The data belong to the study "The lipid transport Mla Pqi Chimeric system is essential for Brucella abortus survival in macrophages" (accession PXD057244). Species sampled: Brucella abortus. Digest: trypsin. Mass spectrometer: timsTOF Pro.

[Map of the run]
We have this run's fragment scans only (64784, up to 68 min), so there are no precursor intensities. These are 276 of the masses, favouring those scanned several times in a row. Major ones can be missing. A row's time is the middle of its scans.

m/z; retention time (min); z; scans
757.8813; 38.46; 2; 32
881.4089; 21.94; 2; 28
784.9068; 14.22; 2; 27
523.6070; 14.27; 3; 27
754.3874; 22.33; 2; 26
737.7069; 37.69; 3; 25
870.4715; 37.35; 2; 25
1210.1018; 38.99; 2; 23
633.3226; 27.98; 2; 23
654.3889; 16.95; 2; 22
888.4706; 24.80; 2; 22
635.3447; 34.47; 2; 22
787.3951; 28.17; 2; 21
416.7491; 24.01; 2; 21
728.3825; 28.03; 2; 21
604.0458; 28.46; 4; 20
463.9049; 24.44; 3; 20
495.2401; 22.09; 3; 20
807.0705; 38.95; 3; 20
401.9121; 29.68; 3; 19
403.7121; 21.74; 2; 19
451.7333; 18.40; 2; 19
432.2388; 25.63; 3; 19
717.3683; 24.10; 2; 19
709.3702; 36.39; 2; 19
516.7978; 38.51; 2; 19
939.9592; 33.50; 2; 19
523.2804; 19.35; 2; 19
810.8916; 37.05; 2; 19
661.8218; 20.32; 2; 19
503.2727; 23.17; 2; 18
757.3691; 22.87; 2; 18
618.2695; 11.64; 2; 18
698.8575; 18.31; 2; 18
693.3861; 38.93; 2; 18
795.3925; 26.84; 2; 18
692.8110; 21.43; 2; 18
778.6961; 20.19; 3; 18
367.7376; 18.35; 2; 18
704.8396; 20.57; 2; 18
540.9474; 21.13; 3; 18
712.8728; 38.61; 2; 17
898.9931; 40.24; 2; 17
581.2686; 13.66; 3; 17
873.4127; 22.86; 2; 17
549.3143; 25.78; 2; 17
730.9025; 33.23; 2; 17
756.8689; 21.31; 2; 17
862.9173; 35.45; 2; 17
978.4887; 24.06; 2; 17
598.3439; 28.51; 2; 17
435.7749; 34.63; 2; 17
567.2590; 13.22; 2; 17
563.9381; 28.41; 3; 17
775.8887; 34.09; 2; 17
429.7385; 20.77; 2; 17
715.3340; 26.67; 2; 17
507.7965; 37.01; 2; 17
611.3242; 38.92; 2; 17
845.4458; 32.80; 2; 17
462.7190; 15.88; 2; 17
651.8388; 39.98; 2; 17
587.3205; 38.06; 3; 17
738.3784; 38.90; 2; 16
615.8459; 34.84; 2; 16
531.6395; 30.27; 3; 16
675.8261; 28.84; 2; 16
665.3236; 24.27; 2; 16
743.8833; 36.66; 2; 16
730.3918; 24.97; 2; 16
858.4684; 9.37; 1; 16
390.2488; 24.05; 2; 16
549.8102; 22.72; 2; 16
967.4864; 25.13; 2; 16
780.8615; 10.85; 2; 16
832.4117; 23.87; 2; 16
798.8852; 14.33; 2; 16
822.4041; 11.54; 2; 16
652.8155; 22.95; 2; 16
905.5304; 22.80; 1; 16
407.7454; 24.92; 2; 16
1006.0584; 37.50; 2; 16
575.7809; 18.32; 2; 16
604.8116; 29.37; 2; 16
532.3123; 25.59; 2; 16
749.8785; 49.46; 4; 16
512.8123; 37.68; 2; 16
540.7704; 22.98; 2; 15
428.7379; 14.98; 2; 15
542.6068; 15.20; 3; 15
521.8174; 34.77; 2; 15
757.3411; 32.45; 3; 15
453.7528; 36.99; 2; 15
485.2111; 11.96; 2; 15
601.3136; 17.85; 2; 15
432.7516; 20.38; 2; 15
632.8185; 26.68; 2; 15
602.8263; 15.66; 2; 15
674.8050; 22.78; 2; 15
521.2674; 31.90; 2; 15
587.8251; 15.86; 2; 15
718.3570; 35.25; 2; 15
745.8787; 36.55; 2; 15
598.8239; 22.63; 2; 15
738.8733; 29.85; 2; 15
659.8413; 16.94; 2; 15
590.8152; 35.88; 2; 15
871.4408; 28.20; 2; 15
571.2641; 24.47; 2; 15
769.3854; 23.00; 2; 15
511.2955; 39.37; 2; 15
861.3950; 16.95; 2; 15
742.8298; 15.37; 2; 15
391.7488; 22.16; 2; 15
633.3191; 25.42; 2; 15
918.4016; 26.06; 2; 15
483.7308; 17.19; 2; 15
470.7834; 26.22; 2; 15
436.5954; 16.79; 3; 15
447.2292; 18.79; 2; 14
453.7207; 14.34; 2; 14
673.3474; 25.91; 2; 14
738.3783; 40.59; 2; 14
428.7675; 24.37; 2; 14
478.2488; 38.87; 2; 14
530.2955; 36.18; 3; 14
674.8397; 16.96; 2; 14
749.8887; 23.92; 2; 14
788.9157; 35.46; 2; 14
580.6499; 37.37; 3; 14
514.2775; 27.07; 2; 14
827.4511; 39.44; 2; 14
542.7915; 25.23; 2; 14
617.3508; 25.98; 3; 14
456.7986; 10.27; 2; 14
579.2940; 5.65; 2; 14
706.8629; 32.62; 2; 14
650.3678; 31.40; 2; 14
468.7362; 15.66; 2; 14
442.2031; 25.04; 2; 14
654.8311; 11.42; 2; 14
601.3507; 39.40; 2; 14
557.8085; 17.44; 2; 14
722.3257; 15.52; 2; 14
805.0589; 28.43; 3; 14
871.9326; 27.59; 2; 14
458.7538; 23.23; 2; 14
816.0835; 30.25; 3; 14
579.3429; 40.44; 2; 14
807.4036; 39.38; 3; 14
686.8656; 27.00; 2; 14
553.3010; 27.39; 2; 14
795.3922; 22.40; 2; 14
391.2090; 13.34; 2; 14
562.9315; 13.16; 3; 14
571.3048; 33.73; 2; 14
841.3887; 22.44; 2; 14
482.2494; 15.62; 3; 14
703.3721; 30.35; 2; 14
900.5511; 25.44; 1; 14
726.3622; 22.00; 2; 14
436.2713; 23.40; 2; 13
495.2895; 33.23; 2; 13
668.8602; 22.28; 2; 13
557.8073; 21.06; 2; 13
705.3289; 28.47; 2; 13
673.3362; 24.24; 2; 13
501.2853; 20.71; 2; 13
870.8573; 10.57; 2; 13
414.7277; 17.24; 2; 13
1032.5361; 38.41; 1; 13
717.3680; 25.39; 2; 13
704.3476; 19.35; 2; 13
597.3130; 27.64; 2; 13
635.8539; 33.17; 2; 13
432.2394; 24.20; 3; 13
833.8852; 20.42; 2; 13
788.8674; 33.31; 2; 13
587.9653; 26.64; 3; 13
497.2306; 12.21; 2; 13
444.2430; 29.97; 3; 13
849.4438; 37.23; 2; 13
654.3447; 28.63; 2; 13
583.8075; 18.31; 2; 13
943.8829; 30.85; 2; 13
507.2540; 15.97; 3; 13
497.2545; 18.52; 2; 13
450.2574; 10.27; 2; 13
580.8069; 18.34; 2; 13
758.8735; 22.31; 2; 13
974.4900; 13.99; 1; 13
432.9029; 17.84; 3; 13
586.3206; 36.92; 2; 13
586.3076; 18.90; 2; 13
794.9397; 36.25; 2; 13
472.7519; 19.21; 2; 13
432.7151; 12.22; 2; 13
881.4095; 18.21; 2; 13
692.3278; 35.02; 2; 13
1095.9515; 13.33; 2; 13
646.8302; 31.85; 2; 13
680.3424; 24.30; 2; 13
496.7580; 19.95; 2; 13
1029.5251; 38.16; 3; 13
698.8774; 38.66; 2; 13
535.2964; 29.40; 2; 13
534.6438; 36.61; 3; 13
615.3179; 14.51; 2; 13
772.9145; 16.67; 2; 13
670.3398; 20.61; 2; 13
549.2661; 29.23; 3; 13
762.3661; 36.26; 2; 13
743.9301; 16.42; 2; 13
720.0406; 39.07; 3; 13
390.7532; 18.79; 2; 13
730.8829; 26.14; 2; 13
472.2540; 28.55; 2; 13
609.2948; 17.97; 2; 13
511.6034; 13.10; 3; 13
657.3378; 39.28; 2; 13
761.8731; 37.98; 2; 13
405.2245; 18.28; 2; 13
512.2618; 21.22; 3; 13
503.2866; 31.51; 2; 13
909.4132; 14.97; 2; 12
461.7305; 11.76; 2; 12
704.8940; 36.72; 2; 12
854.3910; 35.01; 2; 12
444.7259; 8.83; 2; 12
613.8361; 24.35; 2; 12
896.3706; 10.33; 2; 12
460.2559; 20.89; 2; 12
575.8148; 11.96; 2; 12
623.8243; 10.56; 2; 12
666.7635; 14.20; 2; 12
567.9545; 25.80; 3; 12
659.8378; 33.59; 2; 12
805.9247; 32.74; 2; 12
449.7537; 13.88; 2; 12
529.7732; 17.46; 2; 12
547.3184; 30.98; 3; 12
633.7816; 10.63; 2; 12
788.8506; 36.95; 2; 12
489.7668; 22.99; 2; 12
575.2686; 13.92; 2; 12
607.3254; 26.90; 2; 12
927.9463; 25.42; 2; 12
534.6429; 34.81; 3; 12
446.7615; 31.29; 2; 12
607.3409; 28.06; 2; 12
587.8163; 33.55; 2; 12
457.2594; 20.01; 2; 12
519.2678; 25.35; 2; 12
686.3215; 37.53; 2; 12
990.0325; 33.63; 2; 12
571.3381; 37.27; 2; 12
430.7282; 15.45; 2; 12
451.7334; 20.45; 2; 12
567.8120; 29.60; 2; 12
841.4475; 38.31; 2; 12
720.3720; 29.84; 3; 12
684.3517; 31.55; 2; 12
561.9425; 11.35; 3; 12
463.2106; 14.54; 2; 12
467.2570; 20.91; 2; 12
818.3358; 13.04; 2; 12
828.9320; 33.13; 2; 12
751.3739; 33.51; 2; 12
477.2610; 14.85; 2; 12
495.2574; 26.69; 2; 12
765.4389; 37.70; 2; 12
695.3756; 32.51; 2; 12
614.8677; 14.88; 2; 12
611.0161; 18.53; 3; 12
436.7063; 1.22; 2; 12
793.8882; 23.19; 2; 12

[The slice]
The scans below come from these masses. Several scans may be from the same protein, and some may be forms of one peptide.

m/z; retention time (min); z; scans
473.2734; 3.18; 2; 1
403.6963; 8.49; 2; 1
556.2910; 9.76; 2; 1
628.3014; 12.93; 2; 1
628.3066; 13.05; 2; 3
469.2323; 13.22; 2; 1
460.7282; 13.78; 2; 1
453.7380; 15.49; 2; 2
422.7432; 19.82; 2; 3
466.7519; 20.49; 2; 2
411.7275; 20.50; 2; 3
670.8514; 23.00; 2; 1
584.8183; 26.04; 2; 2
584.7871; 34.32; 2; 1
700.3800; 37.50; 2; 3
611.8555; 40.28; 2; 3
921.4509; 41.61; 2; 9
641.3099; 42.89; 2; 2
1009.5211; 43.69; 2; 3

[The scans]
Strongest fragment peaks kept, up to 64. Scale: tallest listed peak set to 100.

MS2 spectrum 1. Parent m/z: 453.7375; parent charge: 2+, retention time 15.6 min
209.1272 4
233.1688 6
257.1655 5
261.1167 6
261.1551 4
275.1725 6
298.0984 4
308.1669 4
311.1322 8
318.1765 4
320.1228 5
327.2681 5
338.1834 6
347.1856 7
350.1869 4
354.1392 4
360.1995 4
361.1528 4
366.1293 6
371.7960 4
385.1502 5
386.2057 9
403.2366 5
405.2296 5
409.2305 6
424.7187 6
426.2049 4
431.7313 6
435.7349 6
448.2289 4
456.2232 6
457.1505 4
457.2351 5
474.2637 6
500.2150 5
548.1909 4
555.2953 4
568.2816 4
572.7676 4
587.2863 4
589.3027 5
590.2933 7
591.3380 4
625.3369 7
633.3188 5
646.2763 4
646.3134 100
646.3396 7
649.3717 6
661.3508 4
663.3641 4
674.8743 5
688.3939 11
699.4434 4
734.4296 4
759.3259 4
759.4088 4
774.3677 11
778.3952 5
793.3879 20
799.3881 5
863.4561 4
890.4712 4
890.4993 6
Peak annotations: y2+ +QK (275.1725), y3+ +Q (403.2366), y4+ +A (474.2637), y5+ +D (589.3027), y6+ +G (646.3134), y7+ +F (793.3879), b2+ +LF (261.1551), b3+ +G (318.1765), y3-NH3+ (386.2057), y4-NH3+ (457.2351), a2+ (233.1688), internal-FGD (320.1228)
Leading candidate: LFGDAQQK
Est. probability: 0.99
Source protein: PepF, oligoendopeptidase F (pepF, Q57A02)

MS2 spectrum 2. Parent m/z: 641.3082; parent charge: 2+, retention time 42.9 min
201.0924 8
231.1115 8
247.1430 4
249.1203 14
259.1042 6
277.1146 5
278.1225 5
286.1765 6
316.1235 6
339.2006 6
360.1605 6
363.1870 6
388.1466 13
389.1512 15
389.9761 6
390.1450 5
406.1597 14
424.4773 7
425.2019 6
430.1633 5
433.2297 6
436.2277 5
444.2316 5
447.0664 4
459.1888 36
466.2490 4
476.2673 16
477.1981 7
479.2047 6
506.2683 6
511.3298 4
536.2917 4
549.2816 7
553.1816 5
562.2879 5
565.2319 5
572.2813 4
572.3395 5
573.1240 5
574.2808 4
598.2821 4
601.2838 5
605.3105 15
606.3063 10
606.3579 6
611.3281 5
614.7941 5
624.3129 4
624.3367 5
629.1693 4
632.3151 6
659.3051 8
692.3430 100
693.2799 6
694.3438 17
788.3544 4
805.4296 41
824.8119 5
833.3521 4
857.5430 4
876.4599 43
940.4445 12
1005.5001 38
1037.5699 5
Peak annotations: y3+ +MGR (363.1870), y4+ +L (476.2673), y5+ +E (605.3105), y6+ +S (692.3430), y7+ +L (805.4296), y8+ +A (876.4599), y9+ +E (1005.5001), b2+ +EF (277.1146), b3+ +E (406.1597), b4+ +A (477.1981), b2-H2O+ (259.1042), b3-H2O+ (388.1466), b4-H2O+ (459.1888), b5-H2O+ (572.2813), b6-H2O+ (659.3051), b7-H2O+ (788.3544), a2+ (249.1203), p-H2O++ (632.3151)
Leading candidate: EFEALSELMGR
Est. probability: 0.99
Source protein: PepF, oligoendopeptidase F (pepF, Q57A02)

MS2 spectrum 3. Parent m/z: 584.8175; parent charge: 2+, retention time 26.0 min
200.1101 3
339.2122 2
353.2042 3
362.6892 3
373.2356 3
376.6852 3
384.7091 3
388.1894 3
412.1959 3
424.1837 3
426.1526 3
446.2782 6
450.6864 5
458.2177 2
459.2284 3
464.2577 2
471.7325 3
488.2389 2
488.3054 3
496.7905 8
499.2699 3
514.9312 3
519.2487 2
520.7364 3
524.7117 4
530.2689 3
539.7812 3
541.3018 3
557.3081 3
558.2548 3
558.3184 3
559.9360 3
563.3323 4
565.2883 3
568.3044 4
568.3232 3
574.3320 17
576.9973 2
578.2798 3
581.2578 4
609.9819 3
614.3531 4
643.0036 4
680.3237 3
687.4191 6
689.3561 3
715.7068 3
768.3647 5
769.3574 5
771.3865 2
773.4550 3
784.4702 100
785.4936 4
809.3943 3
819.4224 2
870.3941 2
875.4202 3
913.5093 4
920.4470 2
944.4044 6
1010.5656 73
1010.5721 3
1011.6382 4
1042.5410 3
Peak annotations: y4+ (446.2782), y5+ +Q (574.3320), y6+ +L (687.4191), y7+ +P (784.4702), y8+ +E (913.5093), y9+ +P (1010.5656), y10++ +A (541.3018), y5-NH3+ (557.3081)
Leading candidate: SAPEPLQSAIR
Est. probability: 0.99
Source protein: Transcriptional regulator, Cro/CI family (BruAb1_1831, Q57B38)

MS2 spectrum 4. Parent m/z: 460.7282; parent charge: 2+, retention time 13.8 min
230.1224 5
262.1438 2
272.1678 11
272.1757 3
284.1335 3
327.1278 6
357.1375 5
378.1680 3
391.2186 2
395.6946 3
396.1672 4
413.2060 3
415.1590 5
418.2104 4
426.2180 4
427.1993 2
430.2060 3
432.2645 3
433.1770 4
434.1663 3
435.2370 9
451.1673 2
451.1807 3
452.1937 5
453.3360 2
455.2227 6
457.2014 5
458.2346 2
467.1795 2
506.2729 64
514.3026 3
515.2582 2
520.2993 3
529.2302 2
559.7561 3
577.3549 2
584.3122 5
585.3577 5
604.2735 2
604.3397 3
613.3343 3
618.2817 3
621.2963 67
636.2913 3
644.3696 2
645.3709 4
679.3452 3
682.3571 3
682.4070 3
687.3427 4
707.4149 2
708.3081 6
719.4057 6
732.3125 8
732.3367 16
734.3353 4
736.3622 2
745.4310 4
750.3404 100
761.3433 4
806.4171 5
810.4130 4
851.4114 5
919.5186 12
Peak annotations: y2+ +PR (272.1678), y3+ +Y (435.2370), y4+ +A (506.2729), y5+ +D (621.2963), y6+ +E (750.3404), y3-NH3+ (418.2104), y5-NH3+ (604.2735), y6-H2O+ (732.3367)
Leading candidate: AVEDAYPR
Est. probability: 0.99
Source protein: PepF, oligoendopeptidase F (pepF, Q57A02)

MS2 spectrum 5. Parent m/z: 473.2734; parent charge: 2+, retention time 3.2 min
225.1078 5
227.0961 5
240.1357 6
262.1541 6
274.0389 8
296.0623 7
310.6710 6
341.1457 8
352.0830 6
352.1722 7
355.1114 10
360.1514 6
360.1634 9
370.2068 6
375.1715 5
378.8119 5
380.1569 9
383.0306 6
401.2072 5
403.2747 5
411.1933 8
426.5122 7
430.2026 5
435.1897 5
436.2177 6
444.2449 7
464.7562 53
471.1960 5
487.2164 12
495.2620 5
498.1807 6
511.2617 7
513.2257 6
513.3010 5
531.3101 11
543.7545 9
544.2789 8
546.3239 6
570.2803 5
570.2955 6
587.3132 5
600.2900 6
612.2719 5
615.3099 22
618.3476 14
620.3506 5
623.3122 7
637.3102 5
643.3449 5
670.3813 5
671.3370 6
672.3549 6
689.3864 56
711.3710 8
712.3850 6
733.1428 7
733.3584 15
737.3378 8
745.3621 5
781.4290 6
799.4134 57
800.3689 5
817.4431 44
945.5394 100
Peak annotations: y5+ (531.3101), y6+ +S (618.3476), y7+ +A (689.3864), y8+ +Q (817.4431), b5+ (544.2789), b6+ +A (615.3099), y5-H2O+ (513.3010), y7-NH3+ (672.3549), b2-NH3+ (240.1357), b7-NH3+ (711.3710), b8-H2O+ (781.4290), a6+ (587.3132), p-NH3++ (464.7562), p+ (945.5394), internal-SEAL (401.2072)
Leading candidate: KQASEALAK
Est. probability: 0.99
Source protein: PepF, oligoendopeptidase F (pepF, Q57A02)

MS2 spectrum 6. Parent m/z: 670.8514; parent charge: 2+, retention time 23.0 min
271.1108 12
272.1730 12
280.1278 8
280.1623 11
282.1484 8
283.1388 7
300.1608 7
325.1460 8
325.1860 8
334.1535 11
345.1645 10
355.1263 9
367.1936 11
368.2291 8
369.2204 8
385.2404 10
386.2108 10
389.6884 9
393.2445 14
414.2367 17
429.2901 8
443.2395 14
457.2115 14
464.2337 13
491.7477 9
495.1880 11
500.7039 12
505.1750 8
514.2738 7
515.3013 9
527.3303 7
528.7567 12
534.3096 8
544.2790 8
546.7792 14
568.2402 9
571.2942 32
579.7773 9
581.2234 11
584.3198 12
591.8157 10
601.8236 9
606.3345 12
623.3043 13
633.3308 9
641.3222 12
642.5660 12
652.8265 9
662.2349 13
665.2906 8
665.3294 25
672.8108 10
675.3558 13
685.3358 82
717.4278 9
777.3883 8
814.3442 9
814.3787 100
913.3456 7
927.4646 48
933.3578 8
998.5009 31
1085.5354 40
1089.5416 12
Peak annotations: y2+ +PR (272.1730), y3+ +N (386.2108), y4+ +G (443.2395), y5+ +A (514.2738), y6+ +G (571.2942), y7+ +N (685.3358), y8+ +E (814.3787), y9+ +L (927.4646), y9++ (464.2337), y10+ +A (998.5009), y11+ +S (1085.5354), b5+ (414.2367), b4-H2O+ (325.1860)
Leading candidate: AAISALENGAGNPR
Est. probability: 0.99
Source protein: Transcriptional regulator, Cro/CI family (BruAb1_1831, Q57B38)

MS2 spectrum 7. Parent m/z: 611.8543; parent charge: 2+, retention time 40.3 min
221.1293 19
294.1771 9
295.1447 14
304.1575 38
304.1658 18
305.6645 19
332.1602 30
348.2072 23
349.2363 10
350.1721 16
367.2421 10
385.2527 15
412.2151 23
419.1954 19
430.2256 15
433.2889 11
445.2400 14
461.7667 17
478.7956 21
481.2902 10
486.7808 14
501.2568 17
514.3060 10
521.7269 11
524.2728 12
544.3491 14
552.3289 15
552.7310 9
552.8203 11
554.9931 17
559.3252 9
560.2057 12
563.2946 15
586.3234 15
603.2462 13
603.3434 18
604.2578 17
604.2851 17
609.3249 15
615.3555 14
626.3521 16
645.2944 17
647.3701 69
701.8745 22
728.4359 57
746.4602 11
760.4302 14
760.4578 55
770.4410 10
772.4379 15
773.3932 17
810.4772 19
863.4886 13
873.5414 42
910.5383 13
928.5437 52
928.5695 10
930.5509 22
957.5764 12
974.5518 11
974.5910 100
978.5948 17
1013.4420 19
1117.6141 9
Peak annotations: y6+ (647.3701), y7+ +I (760.4578), y8+ +L (873.5414), y9+ +T (974.5910), b3+ +TFT (350.1721), y9-H2O++ (478.7956), y10-H2O++ (552.3289), y10-NH3++ (552.8203), b3-H2O+ (332.1602), a2+ (221.1293), p-NH3++ (603.3434)
Leading candidate: TFTLITNTLAK
Est. probability: 0.90
Source protein: PepF, oligoendopeptidase F (pepF, Q57A02)

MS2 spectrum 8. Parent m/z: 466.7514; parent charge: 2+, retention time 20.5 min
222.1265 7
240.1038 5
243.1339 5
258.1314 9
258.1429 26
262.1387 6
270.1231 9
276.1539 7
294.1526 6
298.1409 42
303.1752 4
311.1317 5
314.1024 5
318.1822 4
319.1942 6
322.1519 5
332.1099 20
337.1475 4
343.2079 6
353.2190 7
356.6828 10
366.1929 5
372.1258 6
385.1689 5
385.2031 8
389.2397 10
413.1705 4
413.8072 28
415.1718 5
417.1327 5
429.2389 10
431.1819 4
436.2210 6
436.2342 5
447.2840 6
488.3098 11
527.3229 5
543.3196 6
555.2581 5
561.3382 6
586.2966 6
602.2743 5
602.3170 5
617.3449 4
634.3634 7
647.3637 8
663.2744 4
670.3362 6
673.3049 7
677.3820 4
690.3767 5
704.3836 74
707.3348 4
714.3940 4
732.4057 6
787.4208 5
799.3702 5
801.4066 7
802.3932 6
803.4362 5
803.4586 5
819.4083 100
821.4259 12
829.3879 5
Peak annotations: y2+ +EK (276.1539), y3+ +L (389.2397), y4+ +V (488.3098), y6+ +DT (704.3836), y7+ +D (819.4083), y2-H2O+ (258.1429), y7-H2O+ (801.4066), y7-NH3+ (802.3932), internal-DDT (332.1099)
Leading candidate: IDDTVLEK
Est. probability: 0.99
Source protein: PepF, oligoendopeptidase F (pepF, Q57A02)

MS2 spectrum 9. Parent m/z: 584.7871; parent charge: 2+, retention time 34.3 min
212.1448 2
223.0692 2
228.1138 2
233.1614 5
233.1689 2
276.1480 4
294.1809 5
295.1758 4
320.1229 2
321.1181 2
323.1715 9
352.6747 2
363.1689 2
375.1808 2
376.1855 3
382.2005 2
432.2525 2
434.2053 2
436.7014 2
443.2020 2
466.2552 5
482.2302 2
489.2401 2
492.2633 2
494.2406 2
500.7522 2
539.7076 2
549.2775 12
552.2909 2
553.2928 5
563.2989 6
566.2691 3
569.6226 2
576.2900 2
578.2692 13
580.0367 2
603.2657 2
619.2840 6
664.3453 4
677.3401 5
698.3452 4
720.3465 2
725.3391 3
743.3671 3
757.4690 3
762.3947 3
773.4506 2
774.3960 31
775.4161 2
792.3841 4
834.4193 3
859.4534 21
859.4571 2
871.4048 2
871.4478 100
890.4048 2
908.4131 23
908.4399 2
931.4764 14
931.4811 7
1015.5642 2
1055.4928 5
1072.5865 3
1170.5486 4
Peak annotations: y4+ (432.2525), y5+ +M (563.2989), y6+ +T (664.3453), y8+ +DE (908.4131), y9+ +F (1055.4928), b3+ +LFD (376.1855), y8-H2O+ (890.4048), a2+ (233.1614)
Leading candidate: LFDETMSGLR
Est. probability: 0.90
Source protein: PepF, oligoendopeptidase F (pepF, Q57A02)

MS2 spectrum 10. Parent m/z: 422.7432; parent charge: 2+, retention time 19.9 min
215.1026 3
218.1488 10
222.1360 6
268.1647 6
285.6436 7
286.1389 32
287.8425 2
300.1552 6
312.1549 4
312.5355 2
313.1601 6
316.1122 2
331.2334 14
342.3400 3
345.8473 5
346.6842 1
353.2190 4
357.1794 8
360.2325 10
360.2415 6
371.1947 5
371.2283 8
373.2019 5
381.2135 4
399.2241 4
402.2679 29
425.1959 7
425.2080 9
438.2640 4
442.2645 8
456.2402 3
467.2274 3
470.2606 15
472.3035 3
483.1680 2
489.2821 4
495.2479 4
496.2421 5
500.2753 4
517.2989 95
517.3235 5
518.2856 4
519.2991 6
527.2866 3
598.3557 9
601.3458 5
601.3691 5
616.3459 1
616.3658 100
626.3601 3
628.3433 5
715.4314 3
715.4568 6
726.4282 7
Peak annotations: y2+ +AK (218.1488), y3+ +L (331.2334), y4+ +A (402.2679), y5+ +D (517.2989), y6+ +V (616.3658), y7+ +V (715.4314), y5-NH3+ (500.2753), y6-H2O+ (598.3557), b4-H2O+ (425.2080), b5-H2O+ (496.2421), internal-VD (215.1026), internal-VDA (286.1389), internal-DAL (300.1552), internal-VDAL (399.2241)
Leading candidate: EVVDALAK
Est. probability: 0.99
Source protein: PepF, oligoendopeptidase F (pepF, Q57A02)

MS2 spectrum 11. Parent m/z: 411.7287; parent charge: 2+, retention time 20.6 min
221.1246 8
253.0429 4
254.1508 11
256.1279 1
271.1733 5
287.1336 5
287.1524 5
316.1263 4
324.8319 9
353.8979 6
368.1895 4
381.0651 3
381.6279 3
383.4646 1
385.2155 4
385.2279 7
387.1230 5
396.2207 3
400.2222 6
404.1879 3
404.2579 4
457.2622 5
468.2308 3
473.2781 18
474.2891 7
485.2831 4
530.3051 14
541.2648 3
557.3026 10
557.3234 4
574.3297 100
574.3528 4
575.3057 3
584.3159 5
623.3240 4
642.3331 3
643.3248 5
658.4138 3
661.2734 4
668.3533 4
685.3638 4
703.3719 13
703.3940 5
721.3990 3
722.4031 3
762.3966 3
Peak annotations: y4+ (473.2781), y5+ +T (574.3297), y6+ +F (721.3990), y2-NH3+ (271.1733), y3-NH3+ (385.2155), y5-NH3+ (557.3026), y6-H2O+ (703.3940), a2+ (221.1246), internal-TAN (287.1336), internal-TANL (400.2222)
Leading candidate: TFTANLR
Est. probability: 0.95
Source protein: PepF, oligoendopeptidase F (pepF, Q57A02)

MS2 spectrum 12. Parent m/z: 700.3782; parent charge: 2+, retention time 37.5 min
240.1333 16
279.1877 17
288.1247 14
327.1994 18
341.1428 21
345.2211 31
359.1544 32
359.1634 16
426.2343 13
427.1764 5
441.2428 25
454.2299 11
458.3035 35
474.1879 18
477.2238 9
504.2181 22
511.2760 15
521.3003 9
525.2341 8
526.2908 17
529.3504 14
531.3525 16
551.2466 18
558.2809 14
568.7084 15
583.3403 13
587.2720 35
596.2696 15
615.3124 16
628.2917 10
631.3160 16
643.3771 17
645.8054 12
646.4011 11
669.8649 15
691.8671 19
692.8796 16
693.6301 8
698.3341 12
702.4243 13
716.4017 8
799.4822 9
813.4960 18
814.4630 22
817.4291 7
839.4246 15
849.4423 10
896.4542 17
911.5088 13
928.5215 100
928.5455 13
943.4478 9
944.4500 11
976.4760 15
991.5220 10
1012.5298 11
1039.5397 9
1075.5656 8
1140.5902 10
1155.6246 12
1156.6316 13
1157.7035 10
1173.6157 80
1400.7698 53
Peak annotations: y3+ +VAR (345.2211), y4+ +L (458.3035), y5+ +A (529.3504), y6+ +N (643.3771), y8+ +LG (813.4960), y9+ +D (928.5215), y10++ +I (521.3003), y11+ +D (1156.6316), b4+ (359.1544), b6+ +ID (587.2720), y9-NH3+ (911.5088), b4-H2O+ (341.1428), b5-H2O+ (454.2299), p-NH3++ (691.8671)
Leading candidate: AATDIDLGNALVAR
Est. probability: 0.99
Source protein: Transcriptional regulator, Cro/CI family (BruAb1_1831, Q57B38)

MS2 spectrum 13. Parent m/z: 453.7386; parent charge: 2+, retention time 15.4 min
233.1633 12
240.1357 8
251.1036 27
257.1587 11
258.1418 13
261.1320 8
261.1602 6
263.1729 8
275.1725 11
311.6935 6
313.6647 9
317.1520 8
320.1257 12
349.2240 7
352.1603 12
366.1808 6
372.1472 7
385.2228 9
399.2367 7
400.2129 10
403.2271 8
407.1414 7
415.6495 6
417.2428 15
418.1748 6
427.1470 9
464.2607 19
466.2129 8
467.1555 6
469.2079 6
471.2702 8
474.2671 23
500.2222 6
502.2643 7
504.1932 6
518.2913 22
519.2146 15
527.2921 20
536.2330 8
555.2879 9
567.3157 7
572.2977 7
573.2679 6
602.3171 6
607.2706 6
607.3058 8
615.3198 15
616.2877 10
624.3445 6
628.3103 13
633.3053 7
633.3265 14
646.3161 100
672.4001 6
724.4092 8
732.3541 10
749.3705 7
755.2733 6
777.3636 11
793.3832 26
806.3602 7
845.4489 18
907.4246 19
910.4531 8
The same precursor as scan 1 and at about the same time. Recurring here: scan 1's b2+, y2+, y3+, y4+, y6+ and y7+.
Peak annotations: y2+ +QK (275.1725), y3+ +Q (403.2271), y4+ +A (474.2671), y6+ +GD (646.3161), y7+ +F (793.3832), b2+ +LF (261.1602), y2-H2O+ (257.1587), y2-NH3+ (258.1418), y3-H2O+ (385.2228), y6-H2O+ (628.3103), a2+ (233.1633), internal-FGD (320.1257)
Leading candidate: LFGDAQQK
Est. probability: 0.95
Source protein: PepF, oligoendopeptidase F (pepF, Q57A02)

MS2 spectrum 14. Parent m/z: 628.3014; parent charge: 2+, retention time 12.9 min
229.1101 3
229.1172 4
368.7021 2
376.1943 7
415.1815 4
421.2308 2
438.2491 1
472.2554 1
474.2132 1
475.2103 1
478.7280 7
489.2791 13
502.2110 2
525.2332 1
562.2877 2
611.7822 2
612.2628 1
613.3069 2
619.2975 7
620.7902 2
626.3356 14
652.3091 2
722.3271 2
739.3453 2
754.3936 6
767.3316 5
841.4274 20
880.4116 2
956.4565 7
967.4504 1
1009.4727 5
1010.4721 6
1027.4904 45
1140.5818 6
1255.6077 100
Peak annotations: y3+ +SNR (376.1943), y4+ +L (489.2791), y5+ +H (626.3356), y6+ +Q (754.3936), y7+ +S (841.4274), y8+ +D (956.4565), y8++ (478.7280), y9+ +A (1027.4904), y10+ +I (1140.5818), b2+ +DI (229.1172), b4+ +AD (415.1815), b5+ +S (502.2110), b7+ +QH (767.3316), b8+ +L (880.4116), b9+ +S (967.4504), y4-NH3+ (472.2554), y6-H2O++ (368.7021), y9-H2O+ (1009.4727), y9-NH3+ (1010.4721), y10-NH3++ (562.2877), b6-H2O+ (612.2628), p-H2O++ (619.2975), p+ (1255.6077)
Leading candidate: DIADSQHLSNR
Est. probability: 0.90
Source protein: PepF, oligoendopeptidase F (pepF, Q57A02)

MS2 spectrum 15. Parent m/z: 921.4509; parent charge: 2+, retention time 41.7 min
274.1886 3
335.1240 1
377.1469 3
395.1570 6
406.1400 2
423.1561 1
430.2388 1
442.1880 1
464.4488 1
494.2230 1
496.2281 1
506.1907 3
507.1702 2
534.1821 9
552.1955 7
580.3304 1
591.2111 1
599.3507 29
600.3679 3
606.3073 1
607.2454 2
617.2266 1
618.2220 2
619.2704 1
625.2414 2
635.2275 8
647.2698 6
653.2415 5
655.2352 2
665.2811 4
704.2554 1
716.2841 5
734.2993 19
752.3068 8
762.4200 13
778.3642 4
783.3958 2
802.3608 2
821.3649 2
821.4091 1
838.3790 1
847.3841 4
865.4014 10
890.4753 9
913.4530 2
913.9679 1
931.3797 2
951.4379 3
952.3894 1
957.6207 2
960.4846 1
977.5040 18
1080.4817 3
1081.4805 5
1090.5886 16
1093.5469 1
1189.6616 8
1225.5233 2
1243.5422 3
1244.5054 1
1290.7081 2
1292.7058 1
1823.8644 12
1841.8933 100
Peak annotations: none
Leading candidate: unknown

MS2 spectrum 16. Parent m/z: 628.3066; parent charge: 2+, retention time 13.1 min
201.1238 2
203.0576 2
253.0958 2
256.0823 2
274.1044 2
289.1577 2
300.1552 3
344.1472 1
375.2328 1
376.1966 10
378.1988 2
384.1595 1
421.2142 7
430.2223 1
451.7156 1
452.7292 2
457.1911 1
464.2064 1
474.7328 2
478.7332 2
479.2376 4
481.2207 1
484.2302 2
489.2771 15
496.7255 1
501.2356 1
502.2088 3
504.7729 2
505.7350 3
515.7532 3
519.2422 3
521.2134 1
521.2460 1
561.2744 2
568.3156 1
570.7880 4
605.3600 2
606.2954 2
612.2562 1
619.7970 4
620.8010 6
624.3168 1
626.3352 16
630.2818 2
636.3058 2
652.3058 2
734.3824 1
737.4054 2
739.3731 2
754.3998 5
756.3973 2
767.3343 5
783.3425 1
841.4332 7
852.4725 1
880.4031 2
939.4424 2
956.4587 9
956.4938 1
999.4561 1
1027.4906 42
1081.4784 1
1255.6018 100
The same precursor as scan 14 and at about the same time. The peaks in common include scan 14's y3+, y4+, y5+, y6+, y7+, y8+, y8++ and y9+.
Peak annotations: y2+ +NR (289.1577), y3+ +S (376.1966), y4+ +L (489.2771), y5+ +H (626.3352), y6+ +Q (754.3998), y7+ +S (841.4332), y7++ (421.2142), y8+ +D (956.4587), y8++ (478.7332), y9+ +A (1027.4906), y10++ +I (570.7880), b3+ +DIA (300.1552), b5+ +DS (502.2088), b6+ +Q (630.2818), b7+ +H (767.3343), b8+ +L (880.4031), b9++ +S (484.2302), b10+ +N (1081.4784), y8-NH3+ (939.4424), y9-NH3++ (505.7350), b6-H2O+ (612.2562), a2+ (201.1238), p-NH3++ (619.7970), p+ (1255.6018), internal-ADS (274.1044)
Leading candidate: DIADSQHLSNR
Est. probability: 0.99
Source protein: PepF, oligoendopeptidase F (pepF, Q57A02)

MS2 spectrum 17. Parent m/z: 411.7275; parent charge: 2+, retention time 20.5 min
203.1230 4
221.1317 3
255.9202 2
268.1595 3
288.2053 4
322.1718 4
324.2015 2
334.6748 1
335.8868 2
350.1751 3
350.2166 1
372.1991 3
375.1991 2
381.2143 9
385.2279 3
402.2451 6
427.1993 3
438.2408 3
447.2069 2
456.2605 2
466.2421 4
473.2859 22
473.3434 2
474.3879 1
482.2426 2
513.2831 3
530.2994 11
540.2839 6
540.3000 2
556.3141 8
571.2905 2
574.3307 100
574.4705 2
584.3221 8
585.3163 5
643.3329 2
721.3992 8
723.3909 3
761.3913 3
Same precursor as scan 11 and at about the same time. Recurring here: that scan's y4+, y5+ and y6+.
Peak annotations: y2+ +LR (288.2053), y3+ +N (402.2451), y4+ +A (473.2859), y5+ +T (574.3307), y6+ +F (721.3992), b3+ +TFT (350.1751), y4-NH3+ (456.2605), y5-H2O+ (556.3141), a2+ (221.1317), a3+ (322.1718)
Leading candidate: TFTANLR
Est. probability: 0.99
Source protein: PepF, oligoendopeptidase F (pepF, Q57A02)

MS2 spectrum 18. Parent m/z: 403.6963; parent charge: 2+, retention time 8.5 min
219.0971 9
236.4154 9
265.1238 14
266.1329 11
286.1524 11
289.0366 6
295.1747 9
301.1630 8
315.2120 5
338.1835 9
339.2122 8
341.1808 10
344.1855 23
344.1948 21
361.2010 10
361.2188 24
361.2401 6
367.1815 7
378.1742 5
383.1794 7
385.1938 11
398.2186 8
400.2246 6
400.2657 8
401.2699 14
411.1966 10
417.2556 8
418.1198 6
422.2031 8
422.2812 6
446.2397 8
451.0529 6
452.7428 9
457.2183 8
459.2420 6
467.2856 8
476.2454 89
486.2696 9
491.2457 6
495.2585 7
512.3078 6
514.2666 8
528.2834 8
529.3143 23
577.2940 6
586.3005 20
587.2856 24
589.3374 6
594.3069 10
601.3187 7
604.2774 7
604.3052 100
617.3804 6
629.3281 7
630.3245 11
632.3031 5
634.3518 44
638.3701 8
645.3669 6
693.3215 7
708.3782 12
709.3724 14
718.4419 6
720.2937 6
Peak annotations: y3+ +SVR (361.2188), y4+ +D (476.2454), y5+ +Q (604.3052), y3-NH3+ (344.1948), y5-H2O+ (586.3005), y5-NH3+ (587.2856)
Leading candidate: AMQDSVR
Est. probability: 0.95
Source protein: PepF, oligoendopeptidase F (pepF, Q57A02)

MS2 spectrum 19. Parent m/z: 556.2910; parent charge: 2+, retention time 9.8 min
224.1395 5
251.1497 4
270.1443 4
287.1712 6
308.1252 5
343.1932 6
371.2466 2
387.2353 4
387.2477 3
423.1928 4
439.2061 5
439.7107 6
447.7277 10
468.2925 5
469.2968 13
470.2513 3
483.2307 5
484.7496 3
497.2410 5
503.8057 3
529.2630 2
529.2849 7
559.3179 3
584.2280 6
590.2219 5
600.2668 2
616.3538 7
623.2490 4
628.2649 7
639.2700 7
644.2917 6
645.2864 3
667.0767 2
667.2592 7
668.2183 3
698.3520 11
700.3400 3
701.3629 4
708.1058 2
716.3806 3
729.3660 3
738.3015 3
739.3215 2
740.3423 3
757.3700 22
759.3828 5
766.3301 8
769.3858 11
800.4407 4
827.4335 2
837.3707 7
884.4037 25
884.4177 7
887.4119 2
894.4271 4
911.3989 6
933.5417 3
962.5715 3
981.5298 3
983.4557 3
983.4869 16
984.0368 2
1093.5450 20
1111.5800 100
Peak annotations: y4+ (468.2925), y6+ +DD (698.3520), y7+ +A (769.3858), y8+ +D (884.4177), y9+ +V (983.4869), b3+ +KVD (343.1932), b5+ +AD (529.2630), b6+ +D (644.2917), b7+ +L (757.3700), b8+ +H (894.4271), b8++ (447.7277), b9++ +A (483.2307), b7-NH3+ (740.3423), b8-NH3++ (439.2061), p+ (1111.5800)
Leading candidate: KVDADDLHAK
Est. probability: 0.99
Source protein: Transcriptional regulator, Cro/CI family (BruAb1_1831, Q57B38)

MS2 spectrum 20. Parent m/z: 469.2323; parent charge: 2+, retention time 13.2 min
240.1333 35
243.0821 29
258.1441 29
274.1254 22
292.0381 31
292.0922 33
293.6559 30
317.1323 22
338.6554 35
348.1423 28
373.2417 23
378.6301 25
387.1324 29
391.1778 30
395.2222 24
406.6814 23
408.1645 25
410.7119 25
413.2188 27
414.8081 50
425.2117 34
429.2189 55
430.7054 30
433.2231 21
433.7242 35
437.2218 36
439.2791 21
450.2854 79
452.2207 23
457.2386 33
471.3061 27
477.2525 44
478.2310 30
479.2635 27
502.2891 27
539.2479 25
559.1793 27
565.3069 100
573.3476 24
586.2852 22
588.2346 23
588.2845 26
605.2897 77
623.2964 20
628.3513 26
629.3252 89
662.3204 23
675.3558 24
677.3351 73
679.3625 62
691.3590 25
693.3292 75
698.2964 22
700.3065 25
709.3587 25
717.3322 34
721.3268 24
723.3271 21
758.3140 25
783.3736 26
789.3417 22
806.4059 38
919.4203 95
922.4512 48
Peak annotations: none
Leading candidate: unknown

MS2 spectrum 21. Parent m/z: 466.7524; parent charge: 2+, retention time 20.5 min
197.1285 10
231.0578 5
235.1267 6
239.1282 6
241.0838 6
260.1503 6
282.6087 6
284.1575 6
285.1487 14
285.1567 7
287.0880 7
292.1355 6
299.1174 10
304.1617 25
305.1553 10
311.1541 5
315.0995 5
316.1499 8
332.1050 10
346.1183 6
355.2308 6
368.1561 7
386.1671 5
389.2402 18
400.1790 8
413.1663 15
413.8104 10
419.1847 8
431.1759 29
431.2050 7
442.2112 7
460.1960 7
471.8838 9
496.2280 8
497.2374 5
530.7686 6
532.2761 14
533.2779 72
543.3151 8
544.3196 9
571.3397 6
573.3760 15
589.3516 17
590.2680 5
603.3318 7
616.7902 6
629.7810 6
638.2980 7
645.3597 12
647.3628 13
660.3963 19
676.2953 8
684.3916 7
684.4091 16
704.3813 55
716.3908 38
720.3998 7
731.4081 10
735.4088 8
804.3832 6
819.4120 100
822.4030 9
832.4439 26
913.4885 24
Same precursor as scan 8 and at about the same time. Shared peaks include scan 8's y3+, y6+ and y7+.
Peak annotations: y3+ +LEK (389.2402), y5+ +TV (589.3516), y6+ +D (704.3813), y7+ +D (819.4120), y5-H2O+ (571.3397), a3+ (316.1499), internal-DDTV (431.1759)
Leading candidate: IDDTVLEK
Est. probability: 0.98
Source protein: PepF, oligoendopeptidase F (pepF, Q57A02)
Probable second peptide in the scan: VNALIDER/2 at m/z 465.26, with b3+ (285.1567), y2+ (304.1617), y4+ (532.2761), y5+ (645.3597), y6+ (716.3908)

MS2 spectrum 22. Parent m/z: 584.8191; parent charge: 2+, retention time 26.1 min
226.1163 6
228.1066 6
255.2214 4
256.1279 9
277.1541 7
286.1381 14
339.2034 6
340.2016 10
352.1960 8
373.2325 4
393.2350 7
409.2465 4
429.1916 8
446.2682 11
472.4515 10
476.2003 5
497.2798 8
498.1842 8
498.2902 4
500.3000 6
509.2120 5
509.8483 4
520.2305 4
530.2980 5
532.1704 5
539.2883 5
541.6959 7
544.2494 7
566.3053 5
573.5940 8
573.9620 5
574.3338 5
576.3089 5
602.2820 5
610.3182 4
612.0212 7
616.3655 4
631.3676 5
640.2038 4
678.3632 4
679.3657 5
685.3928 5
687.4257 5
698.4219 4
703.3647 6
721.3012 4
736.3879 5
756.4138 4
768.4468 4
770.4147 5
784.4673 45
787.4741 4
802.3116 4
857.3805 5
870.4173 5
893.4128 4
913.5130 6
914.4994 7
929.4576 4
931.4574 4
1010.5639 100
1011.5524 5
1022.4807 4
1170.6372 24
Same precursor as scan 3 and at about the same time. The peaks in common include scan 3's y4+, y5+, y6+, y7+, y8+ and y9+.
Peak annotations: y4+ (446.2682), y5+ +Q (574.3338), y6+ +L (687.4257), y7+ +P (784.4673), y8+ +E (913.5130), y9+ +P (1010.5639), b3+ +SAP (256.1279), y9-NH3++ (497.2798), p-NH3++ (576.3089), internal-PLQ (339.2034)
Leading candidate: SAPEPLQSAIR
Est. probability: 0.99
Source protein: Transcriptional regulator, Cro/CI family (BruAb1_1831, Q57B38)

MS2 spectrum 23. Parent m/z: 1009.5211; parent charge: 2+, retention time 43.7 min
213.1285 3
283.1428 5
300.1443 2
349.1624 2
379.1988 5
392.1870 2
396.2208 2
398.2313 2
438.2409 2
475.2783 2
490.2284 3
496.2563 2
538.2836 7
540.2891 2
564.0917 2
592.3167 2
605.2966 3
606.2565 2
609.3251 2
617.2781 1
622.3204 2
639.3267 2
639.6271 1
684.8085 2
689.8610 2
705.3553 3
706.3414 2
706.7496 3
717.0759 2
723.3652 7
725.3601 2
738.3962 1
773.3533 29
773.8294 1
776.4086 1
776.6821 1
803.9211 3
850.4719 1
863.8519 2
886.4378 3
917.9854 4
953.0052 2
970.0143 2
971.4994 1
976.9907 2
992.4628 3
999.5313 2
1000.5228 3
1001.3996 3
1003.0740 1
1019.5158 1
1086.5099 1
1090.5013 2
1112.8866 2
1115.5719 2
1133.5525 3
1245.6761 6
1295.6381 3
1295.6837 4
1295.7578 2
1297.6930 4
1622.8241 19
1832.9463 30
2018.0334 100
Peak annotations: y4+ (490.2284), y6+ +PW (773.3533), y7+ +I (886.4378), y8+ +L (999.5313), y11+ +PQA (1295.6837), y14+ +PET (1622.8241), y16+ +PL (1832.9463), b3+ +NAP (283.1428), b4+ +L (396.2208), b6+ +PE (622.3204), b7+ +T (723.3652), b10+ +PQA (1019.5158), b12+ +LI (1245.6761), y11-H2O++ (639.3267), y12-H2O++ (689.8610), b4-NH3+ (379.1988), b6-NH3+ (605.2966), b7-H2O+ (705.3553), b7-NH3+ (706.3414), b11-NH3+ (1115.5719), p-H2O++ (1000.5228), p+ (2018.0334), internal-PLPET (538.2836)
Leading candidate: NAPLPETPQALIPWDEAR
Est. probability: 0.99
Source protein: PepF, oligoendopeptidase F (pepF, Q57A02)

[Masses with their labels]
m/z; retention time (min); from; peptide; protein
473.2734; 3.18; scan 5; KQASEALAK; pepF
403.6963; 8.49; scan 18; AMQDSVR; pepF
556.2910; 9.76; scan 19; KVDADDLHAK; Transcriptional regulator, Cro/CI family (Q57B38)
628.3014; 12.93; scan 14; DIADSQHLSNR; pepF
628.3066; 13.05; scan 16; DIADSQHLSNR; pepF
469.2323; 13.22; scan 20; unknown; -
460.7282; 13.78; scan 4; AVEDAYPR; pepF
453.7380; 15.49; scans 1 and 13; LFGDAQQK; pepF
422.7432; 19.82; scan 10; EVVDALAK; pepF
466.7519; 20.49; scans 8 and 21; IDDTVLEK; pepF
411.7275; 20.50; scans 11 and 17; TFTANLR; pepF
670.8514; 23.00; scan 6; AAISALENGAGNPR; Transcriptional regulator, Cro/CI family (Q57B38)
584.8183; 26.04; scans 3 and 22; SAPEPLQSAIR; Transcriptional regulator, Cro/CI family (Q57B38)
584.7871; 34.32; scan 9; LFDETMSGLR; pepF
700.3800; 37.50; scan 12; AATDIDLGNALVAR; Transcriptional regulator, Cro/CI family (Q57B38)
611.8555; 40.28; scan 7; TFTLITNTLAK; pepF
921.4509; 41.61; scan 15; unknown; -
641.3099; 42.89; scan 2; EFEALSELMGR; pepF
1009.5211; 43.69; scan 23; NAPLPETPQALIPWDEAR; pepF

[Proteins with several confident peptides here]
- Scans 1, 2, 4, 5, 7, 8, 9, 10, 11, 13, 14, 16, 17, 18, 21 and 23: 12 peptides of PepF, oligoendopeptidase F (pepF, Q57A02). These scans cover residues 56-62, 89-99, 120-127, 145-152, 200-209, 235-261, 274-284, 288-303 and 327-344 of its 620 residues.
- Scans 3, 6, 12, 19 and 22: 4 peptides of Transcriptional regulator, Cro/CI family (BruAb1_1831, Q57B38). These scans cover residues 34-47, 219-229, 298-307 and 567-580 of its 650 residues.